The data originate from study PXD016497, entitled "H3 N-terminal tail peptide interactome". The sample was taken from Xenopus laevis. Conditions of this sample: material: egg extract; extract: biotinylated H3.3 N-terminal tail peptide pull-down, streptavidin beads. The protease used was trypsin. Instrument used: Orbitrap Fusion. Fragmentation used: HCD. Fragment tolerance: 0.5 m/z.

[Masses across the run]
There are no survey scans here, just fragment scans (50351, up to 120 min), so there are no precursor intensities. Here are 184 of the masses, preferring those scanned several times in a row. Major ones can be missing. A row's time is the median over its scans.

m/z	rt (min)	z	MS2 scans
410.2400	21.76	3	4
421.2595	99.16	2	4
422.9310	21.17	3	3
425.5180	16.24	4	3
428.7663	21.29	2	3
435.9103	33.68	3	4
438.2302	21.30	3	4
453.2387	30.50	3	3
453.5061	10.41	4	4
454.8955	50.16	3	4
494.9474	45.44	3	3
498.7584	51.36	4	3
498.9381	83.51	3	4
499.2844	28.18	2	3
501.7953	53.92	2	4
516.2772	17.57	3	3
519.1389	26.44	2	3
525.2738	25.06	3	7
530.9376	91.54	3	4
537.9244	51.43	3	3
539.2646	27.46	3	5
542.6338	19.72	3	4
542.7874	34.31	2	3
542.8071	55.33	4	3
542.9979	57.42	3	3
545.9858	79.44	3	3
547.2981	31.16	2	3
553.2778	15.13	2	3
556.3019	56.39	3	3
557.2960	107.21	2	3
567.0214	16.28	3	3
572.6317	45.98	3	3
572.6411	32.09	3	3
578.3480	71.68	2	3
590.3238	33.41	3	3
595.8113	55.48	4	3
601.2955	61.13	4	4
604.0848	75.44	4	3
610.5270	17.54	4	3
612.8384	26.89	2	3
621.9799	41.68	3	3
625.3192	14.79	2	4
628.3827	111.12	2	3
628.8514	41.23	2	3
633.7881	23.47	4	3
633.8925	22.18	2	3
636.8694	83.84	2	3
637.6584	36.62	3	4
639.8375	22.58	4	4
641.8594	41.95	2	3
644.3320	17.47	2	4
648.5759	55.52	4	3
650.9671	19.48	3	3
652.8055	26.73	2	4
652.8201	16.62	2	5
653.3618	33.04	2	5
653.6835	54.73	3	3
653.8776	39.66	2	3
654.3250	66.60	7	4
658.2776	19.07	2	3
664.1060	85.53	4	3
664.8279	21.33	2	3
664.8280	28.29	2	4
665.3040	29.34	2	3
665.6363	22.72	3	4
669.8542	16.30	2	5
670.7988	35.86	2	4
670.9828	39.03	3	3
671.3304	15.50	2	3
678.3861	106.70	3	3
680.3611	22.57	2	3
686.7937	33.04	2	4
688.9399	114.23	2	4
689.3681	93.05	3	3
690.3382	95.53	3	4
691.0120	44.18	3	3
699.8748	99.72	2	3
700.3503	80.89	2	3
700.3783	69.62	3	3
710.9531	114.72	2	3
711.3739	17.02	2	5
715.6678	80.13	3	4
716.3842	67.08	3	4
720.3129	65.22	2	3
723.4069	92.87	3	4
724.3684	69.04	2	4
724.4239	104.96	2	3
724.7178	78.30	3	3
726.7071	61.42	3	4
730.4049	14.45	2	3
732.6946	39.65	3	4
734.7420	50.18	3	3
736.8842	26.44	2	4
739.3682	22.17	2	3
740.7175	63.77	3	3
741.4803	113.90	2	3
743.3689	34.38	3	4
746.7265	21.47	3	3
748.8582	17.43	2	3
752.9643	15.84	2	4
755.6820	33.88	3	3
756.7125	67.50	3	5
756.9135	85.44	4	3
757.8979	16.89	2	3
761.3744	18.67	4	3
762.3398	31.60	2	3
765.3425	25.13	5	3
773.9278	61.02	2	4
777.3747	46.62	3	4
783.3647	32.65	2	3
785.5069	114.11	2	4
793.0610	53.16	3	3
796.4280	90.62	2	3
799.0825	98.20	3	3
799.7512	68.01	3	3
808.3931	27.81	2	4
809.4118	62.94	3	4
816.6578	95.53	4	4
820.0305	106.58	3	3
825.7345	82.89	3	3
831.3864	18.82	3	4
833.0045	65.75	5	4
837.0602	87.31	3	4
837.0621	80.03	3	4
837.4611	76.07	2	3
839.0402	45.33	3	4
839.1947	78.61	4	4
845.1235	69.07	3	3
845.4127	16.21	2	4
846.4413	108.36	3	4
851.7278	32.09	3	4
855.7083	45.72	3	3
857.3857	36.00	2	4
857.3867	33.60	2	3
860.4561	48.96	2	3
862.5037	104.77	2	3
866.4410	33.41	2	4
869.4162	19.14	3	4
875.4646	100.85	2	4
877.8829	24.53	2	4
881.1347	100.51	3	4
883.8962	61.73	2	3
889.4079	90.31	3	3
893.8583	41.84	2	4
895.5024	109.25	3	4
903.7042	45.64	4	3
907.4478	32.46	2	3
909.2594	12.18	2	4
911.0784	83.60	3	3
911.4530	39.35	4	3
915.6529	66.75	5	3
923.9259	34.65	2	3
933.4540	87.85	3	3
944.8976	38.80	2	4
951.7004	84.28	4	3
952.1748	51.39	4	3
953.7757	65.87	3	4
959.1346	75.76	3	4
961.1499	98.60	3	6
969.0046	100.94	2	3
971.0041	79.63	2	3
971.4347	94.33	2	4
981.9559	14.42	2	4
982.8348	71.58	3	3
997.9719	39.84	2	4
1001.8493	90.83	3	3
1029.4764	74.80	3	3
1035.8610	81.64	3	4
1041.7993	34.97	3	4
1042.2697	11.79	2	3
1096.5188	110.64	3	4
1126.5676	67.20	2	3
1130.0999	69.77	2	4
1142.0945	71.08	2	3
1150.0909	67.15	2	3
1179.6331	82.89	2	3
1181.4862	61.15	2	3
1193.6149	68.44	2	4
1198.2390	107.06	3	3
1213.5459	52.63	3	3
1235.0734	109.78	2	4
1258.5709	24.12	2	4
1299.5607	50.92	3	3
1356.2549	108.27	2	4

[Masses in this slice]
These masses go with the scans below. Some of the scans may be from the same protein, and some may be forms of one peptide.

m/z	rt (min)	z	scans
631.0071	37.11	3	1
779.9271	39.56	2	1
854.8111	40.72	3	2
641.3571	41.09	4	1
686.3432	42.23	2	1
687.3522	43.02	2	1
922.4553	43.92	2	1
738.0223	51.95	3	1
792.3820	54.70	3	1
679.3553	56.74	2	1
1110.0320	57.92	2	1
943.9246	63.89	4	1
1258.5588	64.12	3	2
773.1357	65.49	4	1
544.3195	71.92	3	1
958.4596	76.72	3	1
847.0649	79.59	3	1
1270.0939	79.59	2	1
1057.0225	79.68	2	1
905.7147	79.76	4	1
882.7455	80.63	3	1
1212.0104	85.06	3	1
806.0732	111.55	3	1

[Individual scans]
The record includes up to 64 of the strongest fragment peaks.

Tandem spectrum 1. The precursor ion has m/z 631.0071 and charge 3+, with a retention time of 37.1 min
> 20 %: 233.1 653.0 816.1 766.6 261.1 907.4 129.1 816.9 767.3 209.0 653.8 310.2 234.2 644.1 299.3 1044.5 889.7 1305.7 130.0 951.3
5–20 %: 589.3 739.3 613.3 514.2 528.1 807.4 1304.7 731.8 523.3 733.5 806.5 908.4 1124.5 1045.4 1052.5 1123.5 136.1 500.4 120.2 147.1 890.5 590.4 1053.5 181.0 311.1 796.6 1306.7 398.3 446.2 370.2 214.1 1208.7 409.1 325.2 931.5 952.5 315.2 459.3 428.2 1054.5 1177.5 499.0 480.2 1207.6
Annotation: 147.1: y1 +K, 806.5: y7, 907.4: y8 +T, 1044.5: y9 +H, 1207.6: y10 +Y, 1304.7: y11 +P, 653.0: y11^2, 766.6: y14^2 +GGL, 816.1: y15^2 +V, 889.7: y16^2 +F, 261.1: b2 +IF, 129.1: y1-18, 398.3: y3-18, 233.1: a2, 209.0: y3^2 or b4^2, 120.2: imm F, 136.1: imm Y, 908.4: y8 iso1, 1045.4: y9 iso1
Leading candidate: IFVGGLPYHTTDSSLRK
Confidence in the match: 99%
Source protein: RNA-binding protein 24-A (rbm24-a, Q6GQD3) (or a close relative)

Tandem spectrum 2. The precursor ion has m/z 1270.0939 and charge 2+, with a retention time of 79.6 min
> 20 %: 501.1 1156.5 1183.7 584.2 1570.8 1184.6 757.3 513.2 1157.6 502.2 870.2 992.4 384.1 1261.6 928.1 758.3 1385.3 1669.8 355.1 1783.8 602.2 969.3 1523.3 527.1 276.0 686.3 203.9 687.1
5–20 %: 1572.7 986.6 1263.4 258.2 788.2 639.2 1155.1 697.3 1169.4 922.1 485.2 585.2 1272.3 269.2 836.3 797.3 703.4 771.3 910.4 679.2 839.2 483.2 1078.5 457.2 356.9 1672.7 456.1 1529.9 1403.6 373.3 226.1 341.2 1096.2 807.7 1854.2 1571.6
Annotation: 276.0: y2 +EK, 501.1: y4 +PQ, 602.2: y5 +T, 788.2: y6 +W, 1156.5: y9 +PRD, 1570.8: y13, 1669.8: y14 +V, 992.4: y17^2 +EAL, 1155.1: y21^2, 1183.7: y22^2 +G, 686.3: b7, 870.2: b9 +AL, 969.3: b10 +V, 483.2: y4-18, 584.2: y5-18, 771.3: y6-17, 356.9: a4, 757.3: b8 or y12^2, 585.2: y5-18 iso1, 1157.6: y9 iso1, 1571.6: y13 iso1
Leading candidate: (ac)-MGPGGDEALVGEEVPRDWTPQEK
Confidence in the match: 99%
Source protein: Programmed cell death protein 4 (MGC69154, A0A8J1LID9)

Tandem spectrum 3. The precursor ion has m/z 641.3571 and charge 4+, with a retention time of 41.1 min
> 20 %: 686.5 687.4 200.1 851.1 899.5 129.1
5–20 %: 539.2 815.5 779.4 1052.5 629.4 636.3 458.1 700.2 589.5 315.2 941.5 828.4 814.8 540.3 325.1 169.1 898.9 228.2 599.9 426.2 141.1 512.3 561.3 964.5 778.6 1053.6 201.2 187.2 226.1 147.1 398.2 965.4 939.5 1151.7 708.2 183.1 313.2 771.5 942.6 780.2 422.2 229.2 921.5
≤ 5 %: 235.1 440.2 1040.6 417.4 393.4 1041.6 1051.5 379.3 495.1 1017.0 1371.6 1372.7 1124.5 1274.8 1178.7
Annotation: 629.4: y6, 315.2: y6^2, 700.2: y7 +A, 828.4: y8 +K, 941.5: y9 +I, 1040.6: y10 +V, 589.5: y11^2 +H, 1274.8: y12 +P, 1371.6: y13 +P, 686.5: y13^2, 458.1: y13^3, 771.5: y15^2 +GI, 814.8: y16^2 +S, 898.9: y18^2 +PA, 599.9: y18^3, 779.4: y24^3, 228.2: b2 +NL, 325.1: b3 +P, 422.2: b4 +P, 1051.5: b22^2, 939.5: y19-18^2, 200.1: a2, 942.6: y9 iso1, 1372.7: y13 iso1
Leading candidate: NLPPSGTVPASGIPPHVIKAPASQAR
Confidence in the match: 99%
Source protein: G3BP stress granule assembly factor 2 L homeolog isoform X1 (g3bp2.L, A0A8J0UCJ4)

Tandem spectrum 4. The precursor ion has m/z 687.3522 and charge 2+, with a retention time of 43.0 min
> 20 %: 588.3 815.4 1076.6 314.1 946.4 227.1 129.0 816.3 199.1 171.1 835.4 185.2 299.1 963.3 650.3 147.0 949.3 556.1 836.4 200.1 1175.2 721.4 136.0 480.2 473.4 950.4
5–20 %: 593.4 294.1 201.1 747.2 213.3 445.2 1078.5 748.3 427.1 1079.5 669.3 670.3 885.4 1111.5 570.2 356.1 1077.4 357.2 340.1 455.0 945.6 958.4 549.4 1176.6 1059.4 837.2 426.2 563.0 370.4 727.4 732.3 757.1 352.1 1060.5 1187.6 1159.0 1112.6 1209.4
Annotation: 147.0: y1 +K, 445.2: y4 +GLQ, 721.4: y6 +EM(ox), 836.4: y7 +D, 949.3: y8 +L, 1078.5: y9 +E, 588.3: y10^2 +P, 199.1: b2 +VV, 129.0: y1-18, 1209.4: b11-18, 171.1: a2, 958.4: a9, 837.2: y7 iso1, 950.4: y8 iso1
Leading candidate: VVPELDEM(ox)GLQK
Confidence in the match: 99%
Source protein: Programmed cell death protein 4 (MGC69154, A0A8J1LID9)

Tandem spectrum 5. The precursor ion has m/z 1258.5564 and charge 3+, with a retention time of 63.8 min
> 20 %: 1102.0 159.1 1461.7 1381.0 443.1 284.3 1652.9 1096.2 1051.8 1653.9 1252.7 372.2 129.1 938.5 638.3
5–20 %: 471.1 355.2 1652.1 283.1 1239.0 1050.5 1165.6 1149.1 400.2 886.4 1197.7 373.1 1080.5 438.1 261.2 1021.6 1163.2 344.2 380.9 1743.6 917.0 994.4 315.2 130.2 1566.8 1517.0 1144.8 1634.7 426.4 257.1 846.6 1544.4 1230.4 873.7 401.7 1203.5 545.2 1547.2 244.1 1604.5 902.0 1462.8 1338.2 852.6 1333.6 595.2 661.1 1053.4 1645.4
Annotation: 438.1: y3 +YQK, 638.3: y5 +TV, 938.5: y8 +QGD, 1053.4: y9 +D, 1051.8: y18^2, 1165.6: y20^2 +LD, 1230.4: y21^2 +E, 1461.7: y25^2, 1652.1: y29^2, 1102.0: y29^3, 1144.8: y31^3 +GA, 400.2: b4, 471.1: b5 +A, 852.6: b9, 1743.6: b17, 257.1: y2-18, 315.2: a3, 372.2: a4, 443.1: a5, 129.1: a2 or y1-18, 159.1: imm W
Leading candidate: GVWGAPGQVYGDQELDARDPN(deam)YDESDQGDTVYQK
Confidence in the match: 75%
Source protein: Programmed cell death protein 4 (MGC69154, A0A8J1LID9), if the peptide is right

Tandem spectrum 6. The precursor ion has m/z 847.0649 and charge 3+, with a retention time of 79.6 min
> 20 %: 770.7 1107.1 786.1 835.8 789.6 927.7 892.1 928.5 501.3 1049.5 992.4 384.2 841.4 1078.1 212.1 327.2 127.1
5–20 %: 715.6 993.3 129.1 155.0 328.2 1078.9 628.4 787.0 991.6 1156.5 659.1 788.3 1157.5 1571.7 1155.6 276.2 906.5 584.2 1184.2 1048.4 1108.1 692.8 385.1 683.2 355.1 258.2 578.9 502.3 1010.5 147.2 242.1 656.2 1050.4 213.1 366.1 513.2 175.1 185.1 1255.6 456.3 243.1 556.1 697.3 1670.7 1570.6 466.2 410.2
Same neutral mass as scan 2, at another charge and at about the same time. Recurring here: scan 2's y2, y4, y6, y9, y13 and y17^2.
Annotation: 147.2: y1 +K, 276.2: y2 +E, 501.3: y4 +PQ, 788.3: y6 +WT, 1156.5: y9 +PRD, 1255.6: y10 +V, 628.4: y10^2, 1570.6: y13 +GEE, 786.1: y13^2, 835.8: y14^2 +V, 892.1: y15^2 +L, 927.7: y16^2 +A, 992.4: y17^2 +E, 1049.5: y18^2 +D, 1078.1: y19^2 +G, 770.7: y21^3 +PG, 789.6: y22^3 +G, 129.1: y1-18, 258.2: y2-18, 584.2: y5-18, 456.3: y11-18^3, 683.2: b14-18^2, 841.4: prec-18^3, 502.3: y4 iso1
Leading candidate: (ac)-MGPGGDEALVGEEVPRDWTPQEK
Confidence in the match: 99%
Source protein: Programmed cell death protein 4 (MGC69154, A0A8J1LID9)

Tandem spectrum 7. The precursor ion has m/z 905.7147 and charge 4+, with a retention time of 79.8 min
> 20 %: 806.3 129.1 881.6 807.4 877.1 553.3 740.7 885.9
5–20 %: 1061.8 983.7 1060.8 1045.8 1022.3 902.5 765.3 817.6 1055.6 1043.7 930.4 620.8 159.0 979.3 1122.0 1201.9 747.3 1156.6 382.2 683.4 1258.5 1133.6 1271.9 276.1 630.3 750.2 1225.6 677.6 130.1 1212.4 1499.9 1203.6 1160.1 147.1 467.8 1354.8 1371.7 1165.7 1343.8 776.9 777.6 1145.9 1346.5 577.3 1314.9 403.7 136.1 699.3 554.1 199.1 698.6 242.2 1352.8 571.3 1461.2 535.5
Annotation: 553.3: y5, 806.3: y8 +PGV, 403.7: y8^2, 467.8: y9^2 +K, 1225.6: y22^2, 159.0: b2 +TG, 930.4: b9, 1043.7: b10 +L, 1258.5: b12 +QS, 630.3: b12^2, 1371.7: b13 +I, 1499.9: b14 +K, 1461.2: y27-98^2, 699.3: b7-17, 1354.8: b13-17, 1022.3: b19-98^2, 776.9: b22-98^3, 740.7: y14^2 or b20-18^3, 902.5: a9 or y25-98^3, 1055.6: b29^3 or b30-98^3, 881.6: prec-98^4, 554.1: y5 iso1, 807.4: y8 iso1
Leading candidate: TGNAEKDTILQSIKPEFTS(ph)PTSLFKPGVPPPSR
Confidence in the match: 70%
Alternative assignments: TGNAEKDTILQSIKPEFT(ph)SPTSLFKPGVPPPSR (confidence 10%)
Source protein: Pre-mRNA 3'-end-processing factor FIP1 (fip1l1.S, A0A8J1LRH3)

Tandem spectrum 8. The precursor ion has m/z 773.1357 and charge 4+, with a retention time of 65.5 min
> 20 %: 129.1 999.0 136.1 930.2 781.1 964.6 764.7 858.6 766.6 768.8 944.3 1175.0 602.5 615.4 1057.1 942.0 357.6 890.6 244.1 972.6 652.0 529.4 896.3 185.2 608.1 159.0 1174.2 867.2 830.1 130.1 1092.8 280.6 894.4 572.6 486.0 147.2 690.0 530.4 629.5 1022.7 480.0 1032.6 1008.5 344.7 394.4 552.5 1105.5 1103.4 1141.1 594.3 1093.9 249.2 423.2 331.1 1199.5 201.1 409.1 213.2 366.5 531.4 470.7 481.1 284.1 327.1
Annotation: 147.2: y1 +K, 781.1: y14^2, 894.4: y16^2 +VQ, 423.2: b4, 280.6: b5^2 +H, 366.5: b7^2 +AT, 602.5: b12^2, 652.0: b13^2 +V, 129.1: y1-18, 944.3: y8 or y17^2, 768.8: prec-18^4
Leading candidate: HVDAHATLSDGVVVQVMGELSNNGQPMRK
Confidence in the match: 99%
Source protein: G3BP stress granule assembly factor 2 L homeolog isoform X1 (g3bp2.L, A0A8J0UCJ4)

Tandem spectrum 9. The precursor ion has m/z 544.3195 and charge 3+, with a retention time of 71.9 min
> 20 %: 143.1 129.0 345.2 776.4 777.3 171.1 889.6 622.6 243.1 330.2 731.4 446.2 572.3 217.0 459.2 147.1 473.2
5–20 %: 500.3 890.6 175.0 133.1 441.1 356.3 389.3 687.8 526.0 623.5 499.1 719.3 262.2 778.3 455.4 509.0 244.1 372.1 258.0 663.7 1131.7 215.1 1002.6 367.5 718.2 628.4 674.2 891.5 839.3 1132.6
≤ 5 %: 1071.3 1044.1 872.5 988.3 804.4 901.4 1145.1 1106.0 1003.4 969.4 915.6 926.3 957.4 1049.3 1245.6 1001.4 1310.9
Annotation: 147.1: y1 +K, 345.2: y3 +PT, 473.2: y4 +K, 572.3: y5 +V, 719.3: y6 +F, 776.4: y7 +G, 889.6: y8 +L, 1002.6: y9 +L, 1131.7: y10 +E, 687.8: y12^2 +EL, 731.4: y13^2 +S, 171.1: b2 +AV, 258.0: b3 +S, 500.3: b5 +EL, 129.0: y1-18, 872.5: y8-17, 143.1: a2, 372.1: b7^2 or y10-18^3, 890.6: y8 iso1, 1132.6: y10 iso1
Leading candidate: AVSELELLGFVKPTK
Confidence in the match: 99%
Source protein: Origin recognition complex subunit 3 (orc3.S, O93513)

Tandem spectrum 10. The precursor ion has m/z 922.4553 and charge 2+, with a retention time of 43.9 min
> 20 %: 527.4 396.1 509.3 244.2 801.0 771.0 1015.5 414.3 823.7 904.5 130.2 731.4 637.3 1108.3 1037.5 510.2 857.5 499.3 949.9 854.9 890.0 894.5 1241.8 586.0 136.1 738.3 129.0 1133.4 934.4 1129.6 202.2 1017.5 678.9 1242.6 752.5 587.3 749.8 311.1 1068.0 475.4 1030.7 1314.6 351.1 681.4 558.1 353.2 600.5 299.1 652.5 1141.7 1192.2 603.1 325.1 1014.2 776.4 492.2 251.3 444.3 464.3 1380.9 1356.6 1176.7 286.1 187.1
Annotation: 244.2: y2 +PK, 600.5: y5 +EQV, 1015.5: y9, 1241.8: y11 +II, 475.4: b5, 603.1: b6 +Q, 129.0: y1-18, 1356.6: b13-17, 1242.6: y11 iso1
Leading candidate: TGSDNQIINATEEQVPK
Confidence in the match: 90%
Source protein: Protein ELYS (XELAEV_18029035mg, A0A974CRE8)

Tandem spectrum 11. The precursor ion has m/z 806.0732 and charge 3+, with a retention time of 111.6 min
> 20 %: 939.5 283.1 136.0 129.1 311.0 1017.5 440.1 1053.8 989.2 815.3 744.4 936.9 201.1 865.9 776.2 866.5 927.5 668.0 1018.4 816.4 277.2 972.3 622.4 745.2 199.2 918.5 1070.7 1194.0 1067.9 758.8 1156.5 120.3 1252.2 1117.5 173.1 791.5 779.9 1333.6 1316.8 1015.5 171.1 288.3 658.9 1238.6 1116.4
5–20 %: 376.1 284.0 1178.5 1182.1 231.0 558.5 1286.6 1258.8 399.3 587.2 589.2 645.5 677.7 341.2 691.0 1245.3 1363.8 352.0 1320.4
Annotation: 589.2: y5, 918.5: y8 +ITD, 1017.5: y9 +V, 1116.4: y10 +V, 1316.8: y12 +EA, 658.9: y12^2, 779.9: y14^2 +IE, 865.9: y16^2 +GD, 939.5: y17^2 +F, 989.2: y18^2 +V, 1053.8: y19^2 +E, 311.0: b2 +YF, 440.1: b3 +E, 129.1: y1-18, 283.1: a2, 120.3: imm F, 136.0: imm Y, 1018.4: y9 iso1
Leading candidate: YFEVFGDIEEAVVITDRQTGK
Confidence in the match: 99%
Source protein: RNA-binding protein 24-A (rbm24-a, Q6GQD3) (or a close relative)

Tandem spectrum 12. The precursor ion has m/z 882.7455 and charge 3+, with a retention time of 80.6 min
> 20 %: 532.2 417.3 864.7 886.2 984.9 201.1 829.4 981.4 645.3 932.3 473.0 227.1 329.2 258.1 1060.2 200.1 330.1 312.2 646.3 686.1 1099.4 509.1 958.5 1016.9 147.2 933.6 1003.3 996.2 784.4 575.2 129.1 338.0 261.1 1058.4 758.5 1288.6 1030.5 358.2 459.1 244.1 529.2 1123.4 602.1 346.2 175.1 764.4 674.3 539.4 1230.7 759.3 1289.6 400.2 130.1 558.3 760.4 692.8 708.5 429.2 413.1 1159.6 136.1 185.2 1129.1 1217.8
Annotation: 147.2: y1 +K, 346.2: y3 +AQ, 417.3: y4 +A, 532.2: y5 +D, 645.3: y6 +I, 758.5: y7 +L, 829.4: y8 +A, 1159.6: y11 +TTQ, 1288.6: y12 +E, 784.4: y14^2 +YD, 200.1: b2 +AQ, 329.2: b3 +E, 400.2: b4 +A, 529.2: b5 +E, 129.1: y1-18, 1058.4: y10 or b19^2, 136.1: imm Y, 1289.6: y12 iso1
Leading candidate: AQEAEPEMPPYDETTQALIDAAQK
Confidence in the match: 99%
Source protein: Glucosidase 2 subunit beta (prkcsh.S, Q6GLZ2)

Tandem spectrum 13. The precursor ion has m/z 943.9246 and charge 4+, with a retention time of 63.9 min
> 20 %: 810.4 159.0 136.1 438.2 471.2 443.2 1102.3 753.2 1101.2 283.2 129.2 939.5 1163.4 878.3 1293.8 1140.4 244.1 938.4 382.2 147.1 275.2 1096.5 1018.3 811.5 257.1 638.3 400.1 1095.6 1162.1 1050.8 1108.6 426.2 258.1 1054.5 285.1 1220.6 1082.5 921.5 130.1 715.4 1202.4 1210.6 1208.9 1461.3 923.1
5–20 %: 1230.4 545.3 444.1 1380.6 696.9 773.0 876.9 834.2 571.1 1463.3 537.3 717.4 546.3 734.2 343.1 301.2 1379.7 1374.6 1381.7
Annotation: 147.1: y1 +K, 275.2: y2 +Q, 438.2: y3 +Y, 537.3: y4 +V, 638.3: y5 +T, 810.4: y7 +GD, 938.4: y8 +Q, 1140.4: y10 +SD, 1108.6: y19^2, 1293.8: y22^2 +QEL, 1379.7: y24^2 +GD, 1461.3: y25^2 +Y, 343.1: b3 +GVW, 400.1: b4 +G, 471.2: b5 +A, 257.1: y2-18, 1220.6: y21-18^2, 382.2: b4-18, 1054.5: b11-18, 129.2: a2 or y1-18, 753.2: y6 or b8, 939.5: prec-18^4, 136.1: imm Y, 159.0: imm W, 811.5: y7 iso1
Leading candidate: GVWGAPGQVYGDQELDARDPNYDESDQGDTVYQK
Confidence in the match: 98%
Source protein: Programmed cell death protein 4 (MGC69154, A0A8J1LID9)

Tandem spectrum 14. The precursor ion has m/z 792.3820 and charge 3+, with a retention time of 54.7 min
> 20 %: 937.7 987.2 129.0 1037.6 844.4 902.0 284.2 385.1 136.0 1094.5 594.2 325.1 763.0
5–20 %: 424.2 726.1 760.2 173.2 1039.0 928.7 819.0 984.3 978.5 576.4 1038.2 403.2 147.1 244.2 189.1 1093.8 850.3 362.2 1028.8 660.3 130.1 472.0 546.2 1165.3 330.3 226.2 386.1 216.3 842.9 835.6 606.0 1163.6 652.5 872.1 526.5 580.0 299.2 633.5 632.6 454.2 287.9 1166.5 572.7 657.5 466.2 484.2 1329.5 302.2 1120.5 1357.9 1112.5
Annotation: 147.1: y1 +K, 362.2: y3 +SK, 632.6: y11^2, 763.0: y13^2 +FN, 844.4: y14^2 +Y, 902.0: y15^2 +D, 937.7: y16^2 +A, 987.2: y17^2 +V, 1037.6: y18^2 +T, 189.1: b2 +TS, 302.2: b3 +L, 403.2: b4 +T, 1112.5: b10, 129.0: y1-18, 835.6: y14-18^2, 284.2: b3-18, 385.1: b4-18, 484.2: b5-18, 1094.5: y19^2 or b10-18, 136.0: imm Y, 386.1: b4-18 iso1
Leading candidate: TSLTVADYFNEGLRDSEDSKK
Confidence in the match: 99%
Source protein: Origin recognition complex subunit 3 (orc3.S, O93513)

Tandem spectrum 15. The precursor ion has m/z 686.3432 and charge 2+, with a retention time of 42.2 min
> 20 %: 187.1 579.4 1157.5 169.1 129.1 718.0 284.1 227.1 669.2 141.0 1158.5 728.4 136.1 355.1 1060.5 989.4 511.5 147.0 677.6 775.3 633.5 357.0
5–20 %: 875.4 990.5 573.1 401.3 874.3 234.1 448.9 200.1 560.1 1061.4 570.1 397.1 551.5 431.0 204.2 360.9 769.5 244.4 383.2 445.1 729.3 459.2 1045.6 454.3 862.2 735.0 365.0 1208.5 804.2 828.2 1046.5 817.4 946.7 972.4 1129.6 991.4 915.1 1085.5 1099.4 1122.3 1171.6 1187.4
Annotation: 147.0: y1 +K, 234.1: y2 +S, 397.1: y3 +Y, 560.1: y4 +Y, 775.3: y6 +QS, 874.3: y7 +V, 989.4: y8 +D, 1060.5: y9 +A, 1157.5: y10 +P, 579.4: y10^2, 383.2: b4, 129.1: y1-18, 972.4: y8-17, 1208.5: b11-17, 187.1: a2, 284.1: a3, 355.1: a4, 677.6: prec-18^2, 136.1: imm Y, 990.5: y8 iso1, 1061.4: y9 iso1, 1158.5: y10 iso1
Leading candidate: TLPADVQSYYSK
Confidence in the match: 99%
Source protein: protein SCAF11 isoform X1 (scaf11.L, A0A1L8GYQ9)

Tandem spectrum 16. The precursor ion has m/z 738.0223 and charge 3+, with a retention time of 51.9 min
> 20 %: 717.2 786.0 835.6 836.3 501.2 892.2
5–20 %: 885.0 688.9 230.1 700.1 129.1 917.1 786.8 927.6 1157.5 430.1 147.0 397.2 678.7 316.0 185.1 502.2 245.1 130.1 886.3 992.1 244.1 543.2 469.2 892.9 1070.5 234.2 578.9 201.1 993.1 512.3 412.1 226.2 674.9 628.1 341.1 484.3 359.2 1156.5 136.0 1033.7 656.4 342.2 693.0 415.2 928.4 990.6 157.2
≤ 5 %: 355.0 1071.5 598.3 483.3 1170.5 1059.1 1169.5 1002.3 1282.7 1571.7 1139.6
Compared with scan 6, this peptide measures about 327.13 Da lighter. The peaks in common include scan 6's y1, y4, y9, y13^2, y14^2, y15^2, y16^2 and y17^2.
Annotation: 147.0: y1 +K, 501.2: y4 +PQE, 1156.5: y9, 578.9: y9^2, 693.0: y11^2 +EV, 786.0: y13^2 +GE, 835.6: y14^2 +V, 892.2: y15^2 +L, 927.6: y16^2 +A, 992.1: y17^2 +E, 700.1: y18^3 +D, 230.1: b3 +GGD, 359.2: b4 +E, 430.1: b5 +A, 543.2: b6 +L, 1033.7: b19^2, 129.1: y1-18, 483.3: y4-18, 484.3: y4-17, 886.3: y7-17, 1139.6: y9-17, 341.1: b4-18, 412.1: b5-18, 502.2: y4 iso1
Leading candidate: GGDEALVGEEVPRDWTPQEK
Confidence in the match: 99%
Source protein: Programmed cell death protein 4 (MGC69154, A0A8J1LID9)

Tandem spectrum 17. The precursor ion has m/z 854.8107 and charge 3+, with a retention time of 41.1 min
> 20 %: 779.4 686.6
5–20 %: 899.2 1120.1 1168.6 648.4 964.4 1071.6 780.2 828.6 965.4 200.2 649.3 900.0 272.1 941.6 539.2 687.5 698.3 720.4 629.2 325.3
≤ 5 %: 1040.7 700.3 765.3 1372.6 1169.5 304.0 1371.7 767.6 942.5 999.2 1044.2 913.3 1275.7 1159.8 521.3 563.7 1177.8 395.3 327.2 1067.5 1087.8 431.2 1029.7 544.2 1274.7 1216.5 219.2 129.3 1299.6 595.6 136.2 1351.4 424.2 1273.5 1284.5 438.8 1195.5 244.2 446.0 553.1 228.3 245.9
Same neutral mass as scan 3, in a different charge state and at about the same time. The peaks in common include that scan's y8, y9, y10, y12, y13, y13^2, y18^2 and y24^3.
Annotation: 629.2: y6, 700.3: y7 +A, 828.6: y8 +K, 941.6: y9 +I, 1040.7: y10 +V, 1177.8: y11 +H, 1274.7: y12 +P, 1371.7: y13 +P, 686.6: y13^2, 899.2: y18^2, 999.2: y20^2 +TV, 1120.1: y23^2 +PSG, 1168.6: y24^2 +P, 779.4: y24^3, 325.3: b3 +NLP, 200.2: a2, 942.5: y9 iso1
Leading candidate: NLPPSGTVPASGIPPHVIKAPASQAR
Confidence in the match: 99%
Source protein: G3BP stress granule assembly factor 2 L homeolog isoform X1 (g3bp2.L, A0A8J0UCJ4)

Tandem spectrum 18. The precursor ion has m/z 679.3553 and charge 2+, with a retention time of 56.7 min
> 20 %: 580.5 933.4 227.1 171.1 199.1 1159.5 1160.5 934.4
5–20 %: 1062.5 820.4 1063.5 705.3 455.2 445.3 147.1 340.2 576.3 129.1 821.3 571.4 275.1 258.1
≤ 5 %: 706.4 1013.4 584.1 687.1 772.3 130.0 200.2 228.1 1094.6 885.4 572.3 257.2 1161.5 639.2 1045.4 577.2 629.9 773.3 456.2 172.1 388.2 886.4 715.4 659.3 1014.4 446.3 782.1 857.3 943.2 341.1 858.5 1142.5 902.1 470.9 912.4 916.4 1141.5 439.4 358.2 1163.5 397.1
Compared with scan 4, the neutral mass is about 15.99 Da lighter. The peaks in common include scan 4's b2, y1 and y4. Moved by the same mass, divided by the ion's charge: scan 4's y6 to 705.3, y7 to 820.4, y8 to 933.4, y9 to 1062.5, y10^2 to 580.5.
Annotation: 147.1: y1 +K, 275.1: y2 +Q, 388.2: y3 +L, 445.3: y4 +G, 576.3: y5 +M, 705.3: y6 +E, 820.4: y7 +D, 933.4: y8 +L, 1062.5: y9 +E, 1159.5: y10 +P, 580.5: y10^2, 629.9: y11^2 +V, 199.1: b2 +VV, 129.1: y1-18, 257.2: y2-18, 258.1: y2-17, 1045.4: y9-17, 1141.5: y10-18, 171.1: a2, 885.4: a8, 446.3: y4 iso1, 577.2: y5 iso1, 706.4: y6 iso1, 821.3: y7 iso1, 934.4: y8 iso1, 1063.5: y9 iso1, 1160.5: y10 iso1
Leading candidate: VVPELDEMGLQK
Confidence in the match: 99%
Source protein: Programmed cell death protein 4 (MGC69154, A0A8J1LID9)

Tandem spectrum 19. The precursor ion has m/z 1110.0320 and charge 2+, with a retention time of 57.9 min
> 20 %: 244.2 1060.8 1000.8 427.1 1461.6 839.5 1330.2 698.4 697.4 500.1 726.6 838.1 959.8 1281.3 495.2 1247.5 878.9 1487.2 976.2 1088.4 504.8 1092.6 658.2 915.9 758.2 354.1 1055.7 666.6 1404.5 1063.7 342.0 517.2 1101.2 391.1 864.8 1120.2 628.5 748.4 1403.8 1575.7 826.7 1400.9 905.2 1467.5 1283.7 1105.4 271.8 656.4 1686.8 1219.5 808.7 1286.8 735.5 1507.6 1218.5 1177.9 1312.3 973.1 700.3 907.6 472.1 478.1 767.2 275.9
Annotation: 244.2: y2 +PK, 391.1: y3 +F, 976.2: y8, 1105.4: y9 +E, 1218.5: y10 +L, 1461.6: y12 +NE, 517.2: b5, 758.2: b7 +QL, 271.8: b3-18, 500.1: b5-17, 1467.5: b13-18, 1101.2: prec-18^2
Leading candidate: TTSNLQLNELEQNNDNFPK
Confidence in the match: 90%
Source protein: protein SCAF11 isoform X1 (scaf11.L, A0A1L8GYQ9)

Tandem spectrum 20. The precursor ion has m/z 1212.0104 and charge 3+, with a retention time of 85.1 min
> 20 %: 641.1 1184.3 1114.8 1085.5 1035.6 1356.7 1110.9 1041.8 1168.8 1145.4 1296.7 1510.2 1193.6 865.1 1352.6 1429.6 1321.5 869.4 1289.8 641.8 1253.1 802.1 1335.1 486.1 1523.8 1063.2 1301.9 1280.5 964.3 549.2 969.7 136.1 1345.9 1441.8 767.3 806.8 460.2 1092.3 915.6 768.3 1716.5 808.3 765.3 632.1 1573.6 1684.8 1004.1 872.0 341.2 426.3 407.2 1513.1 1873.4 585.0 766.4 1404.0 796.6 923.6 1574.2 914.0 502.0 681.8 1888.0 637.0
Annotation: nothing assigned
Leading candidate: no reliable match

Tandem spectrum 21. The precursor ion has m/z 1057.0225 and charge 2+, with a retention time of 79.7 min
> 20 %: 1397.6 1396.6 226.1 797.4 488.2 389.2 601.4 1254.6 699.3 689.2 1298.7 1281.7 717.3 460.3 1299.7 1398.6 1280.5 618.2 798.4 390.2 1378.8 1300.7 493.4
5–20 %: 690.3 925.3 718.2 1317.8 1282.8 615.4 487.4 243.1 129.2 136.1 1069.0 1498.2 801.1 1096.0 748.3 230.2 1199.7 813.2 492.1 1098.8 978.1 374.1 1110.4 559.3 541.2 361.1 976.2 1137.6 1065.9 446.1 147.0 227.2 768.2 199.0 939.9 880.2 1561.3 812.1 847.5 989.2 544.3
Annotation: 147.0: y1 +K, 374.1: y3 +NI, 487.4: y4 +L, 601.4: y5 +N, 797.4: y7 +PV, 1396.6: y12, 748.3: y13^2 +V, 978.1: y17^2, 230.2: b3 +TGA, 618.2: b6 +PQY, 717.3: b7 +V, 243.1: y2-17, 1298.7: y12-98, 1397.6: y13-98, 136.1: imm Y, 718.2: b7 iso1, 798.4: y7 iso1, 1398.6: y13-98 iso1
Leading candidate: TGAPQYVPYGTT(ph)PVNLNIK
Confidence in the match: 70%
Alternative assignments: TGAPQYVPYGT(ph)TPVNLNIK (confidence 25%)
Source protein: Pre-mRNA 3'-end-processing factor FIP1 (fip1l1.S, A0A8J1LRH3)

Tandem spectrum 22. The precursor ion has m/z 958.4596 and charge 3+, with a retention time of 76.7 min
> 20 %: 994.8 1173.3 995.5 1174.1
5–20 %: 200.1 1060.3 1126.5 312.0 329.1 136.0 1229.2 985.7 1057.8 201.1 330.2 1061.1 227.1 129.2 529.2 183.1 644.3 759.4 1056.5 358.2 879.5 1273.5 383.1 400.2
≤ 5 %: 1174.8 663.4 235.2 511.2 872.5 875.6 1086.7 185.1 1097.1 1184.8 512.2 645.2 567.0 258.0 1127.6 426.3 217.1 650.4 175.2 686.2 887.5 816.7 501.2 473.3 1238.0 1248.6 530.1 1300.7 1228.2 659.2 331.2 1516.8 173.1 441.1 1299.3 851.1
Compared with scan 12, this peptide measures about 227.14 Da heavier. Recurring here: scan 12's b2, b3, b4 and b5. Shifted by that mass: scan 12's y4 to 644.3 (y6 here), y5 to 759.4 (y7 here), y6 to 872.5 (y8 here), y8 to 1056.5 (y10 here).
Annotation: 175.2: y1 +R, 644.3: y6, 759.4: y7 +D, 872.5: y8 +I, 1056.5: y10 +AL, 1184.8: y11 +Q, 994.8: y18^2, 1060.3: y19^2 +M, 1173.3: y21^2 +PE, 200.1: b2 +AQ, 329.1: b3 +E, 400.2: b4 +A, 529.2: b5 +E, 183.1: b2-17, 312.0: b3-17, 383.1: b4-17, 511.2: b5-18, 136.0: imm Y
Leading candidate: AQEAEPEMPPYDETTQALIDAAQKAR
Confidence in the match: 99%
Source protein: Glucosidase 2 subunit beta (prkcsh.S, Q6GLZ2)

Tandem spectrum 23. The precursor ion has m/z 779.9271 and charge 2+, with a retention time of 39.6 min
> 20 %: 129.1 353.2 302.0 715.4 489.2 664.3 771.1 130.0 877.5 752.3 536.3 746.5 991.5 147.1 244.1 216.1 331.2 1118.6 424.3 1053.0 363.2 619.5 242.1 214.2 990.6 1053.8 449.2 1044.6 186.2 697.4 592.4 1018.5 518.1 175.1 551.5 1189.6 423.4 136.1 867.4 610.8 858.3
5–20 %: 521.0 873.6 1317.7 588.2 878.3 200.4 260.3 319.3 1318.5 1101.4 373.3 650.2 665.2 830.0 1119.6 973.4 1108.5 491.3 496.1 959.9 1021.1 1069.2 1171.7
Annotation: 147.1: y1 +K, 260.3: y2 +I, 877.5: y8, 990.6: y9 +I, 1118.6: y10 +Q, 1189.6: y11 +A, 1317.7: y12 +Q, 242.1: b2 +QL, 129.1: y1-18, 353.2: b3-17, 424.3: b4-17, 664.3: b6-18, 214.2: a2, 771.1: prec-18^2, 665.2: b6-18 iso1, 878.3: y8 iso1, 1119.6: y10 iso1, 1318.5: y12 iso1
Leading candidate: QLQAQISNSEVTIK
Confidence in the match: 99%
Source protein: a variant or close relative of Early endosome antigen 1 isoform X1 (eea1.S, A0A1L8GUQ2)

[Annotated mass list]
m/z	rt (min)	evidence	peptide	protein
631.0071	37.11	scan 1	IFVGGLPYHTTDSSLRK	rbm24-a (or a close relative)
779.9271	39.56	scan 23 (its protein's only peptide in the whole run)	QLQAQISNSEVTIK	a variant or close relative of eea1.S (rests on one peptide)
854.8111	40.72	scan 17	NLPPSGTVPASGIPPHVIKAPASQAR	g3bp2.L
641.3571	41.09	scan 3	NLPPSGTVPASGIPPHVIKAPASQAR	g3bp2.L
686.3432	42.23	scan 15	TLPADVQSYYSK	scaf11.L
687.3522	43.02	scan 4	VVPELDEM(ox)GLQK	Programmed cell death protein 4 (A0A8J1LID9)
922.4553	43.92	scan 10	TGSDNQIINATEEQVPK	Protein ELYS (A0A974CRE8)
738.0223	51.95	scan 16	GGDEALVGEEVPRDWTPQEK	Programmed cell death protein 4 (A0A8J1LID9)
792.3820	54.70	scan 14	TSLTVADYFNEGLRDSEDSKK	orc3.S
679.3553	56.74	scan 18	VVPELDEMGLQK	Programmed cell death protein 4 (A0A8J1LID9)
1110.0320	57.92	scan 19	TTSNLQLNELEQNNDNFPK	scaf11.L
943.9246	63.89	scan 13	GVWGAPGQVYGDQELDARDPNYDESDQGDTVYQK	Programmed cell death protein 4 (A0A8J1LID9)
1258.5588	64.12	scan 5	GVWGAPGQVYGDQELDARDPN(deam)YDESDQGDTVYQK (uncertain)	Programmed cell death protein 4 (A0A8J1LID9), if the peptide is right
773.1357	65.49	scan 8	HVDAHATLSDGVVVQVMGELSNNGQPMRK	g3bp2.L
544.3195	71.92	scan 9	AVSELELLGFVKPTK	orc3.S
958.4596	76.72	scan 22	AQEAEPEMPPYDETTQALIDAAQKAR	prkcsh.S
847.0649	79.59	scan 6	(ac)-MGPGGDEALVGEEVPRDWTPQEK	Programmed cell death protein 4 (A0A8J1LID9)
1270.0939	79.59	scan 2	(ac)-MGPGGDEALVGEEVPRDWTPQEK	Programmed cell death protein 4 (A0A8J1LID9)
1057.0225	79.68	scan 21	TGAPQYVPYGTT(ph)PVNLNIK (site uncertain)	fip1l1.S
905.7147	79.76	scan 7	TGNAEKDTILQSIKPEFTS(ph)PTSLFKPGVPPPSR (site uncertain)	fip1l1.S
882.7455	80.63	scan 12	AQEAEPEMPPYDETTQALIDAAQK	prkcsh.S
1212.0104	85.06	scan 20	unlabelled	-
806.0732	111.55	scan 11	YFEVFGDIEEAVVITDRQTGK	rbm24-a (or a close relative)

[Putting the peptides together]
- Scans 1 and 11: 2 peptides of RNA-binding protein 24-A (rbm24-a, Q6GQD3). These scans cover residues 13-50 of its 225 residues. Each could also come from a close relative.
- Scans 2, 4, 6, 13, 16 and 18: 4 peptides of Programmed cell death protein 4 (MGC69154, A0A8J1LID9). These scans cover residues 51-73 and 139-184 of its 484 residues. Scan 5 may belong here too.
- Scans 3, 8 and 17: 2 peptides of G3BP stress granule assembly factor 2 L homeolog isoform X1 (g3bp2.L, A0A8J0UCJ4). These scans cover residues 91-119 and 270-295 of its 500 residues.
- Scans 7 and 21: 2 peptides of Pre-mRNA 3'-end-processing factor FIP1 (fip1l1.S, A0A8J1LRH3). These scans cover residues 127-145 and 240-272 of its 621 residues.
- Scans 9 and 14: 2 peptides of Origin recognition complex subunit 3 (orc3.S, O93513). These scans cover residues 22-42 and 681-695 of its 709 residues.
- Scans 12 and 22: 2 peptides of Glucosidase 2 subunit beta (prkcsh.S, Q6GLZ2). These scans cover residues 337-362 of its 514 residues.
- Scans 15 and 19: 2 peptides of protein SCAF11 isoform X1 (scaf11.L, A0A1L8GYQ9). These scans cover residues 1080-1098 and 1418-1429 of its 1707 residues.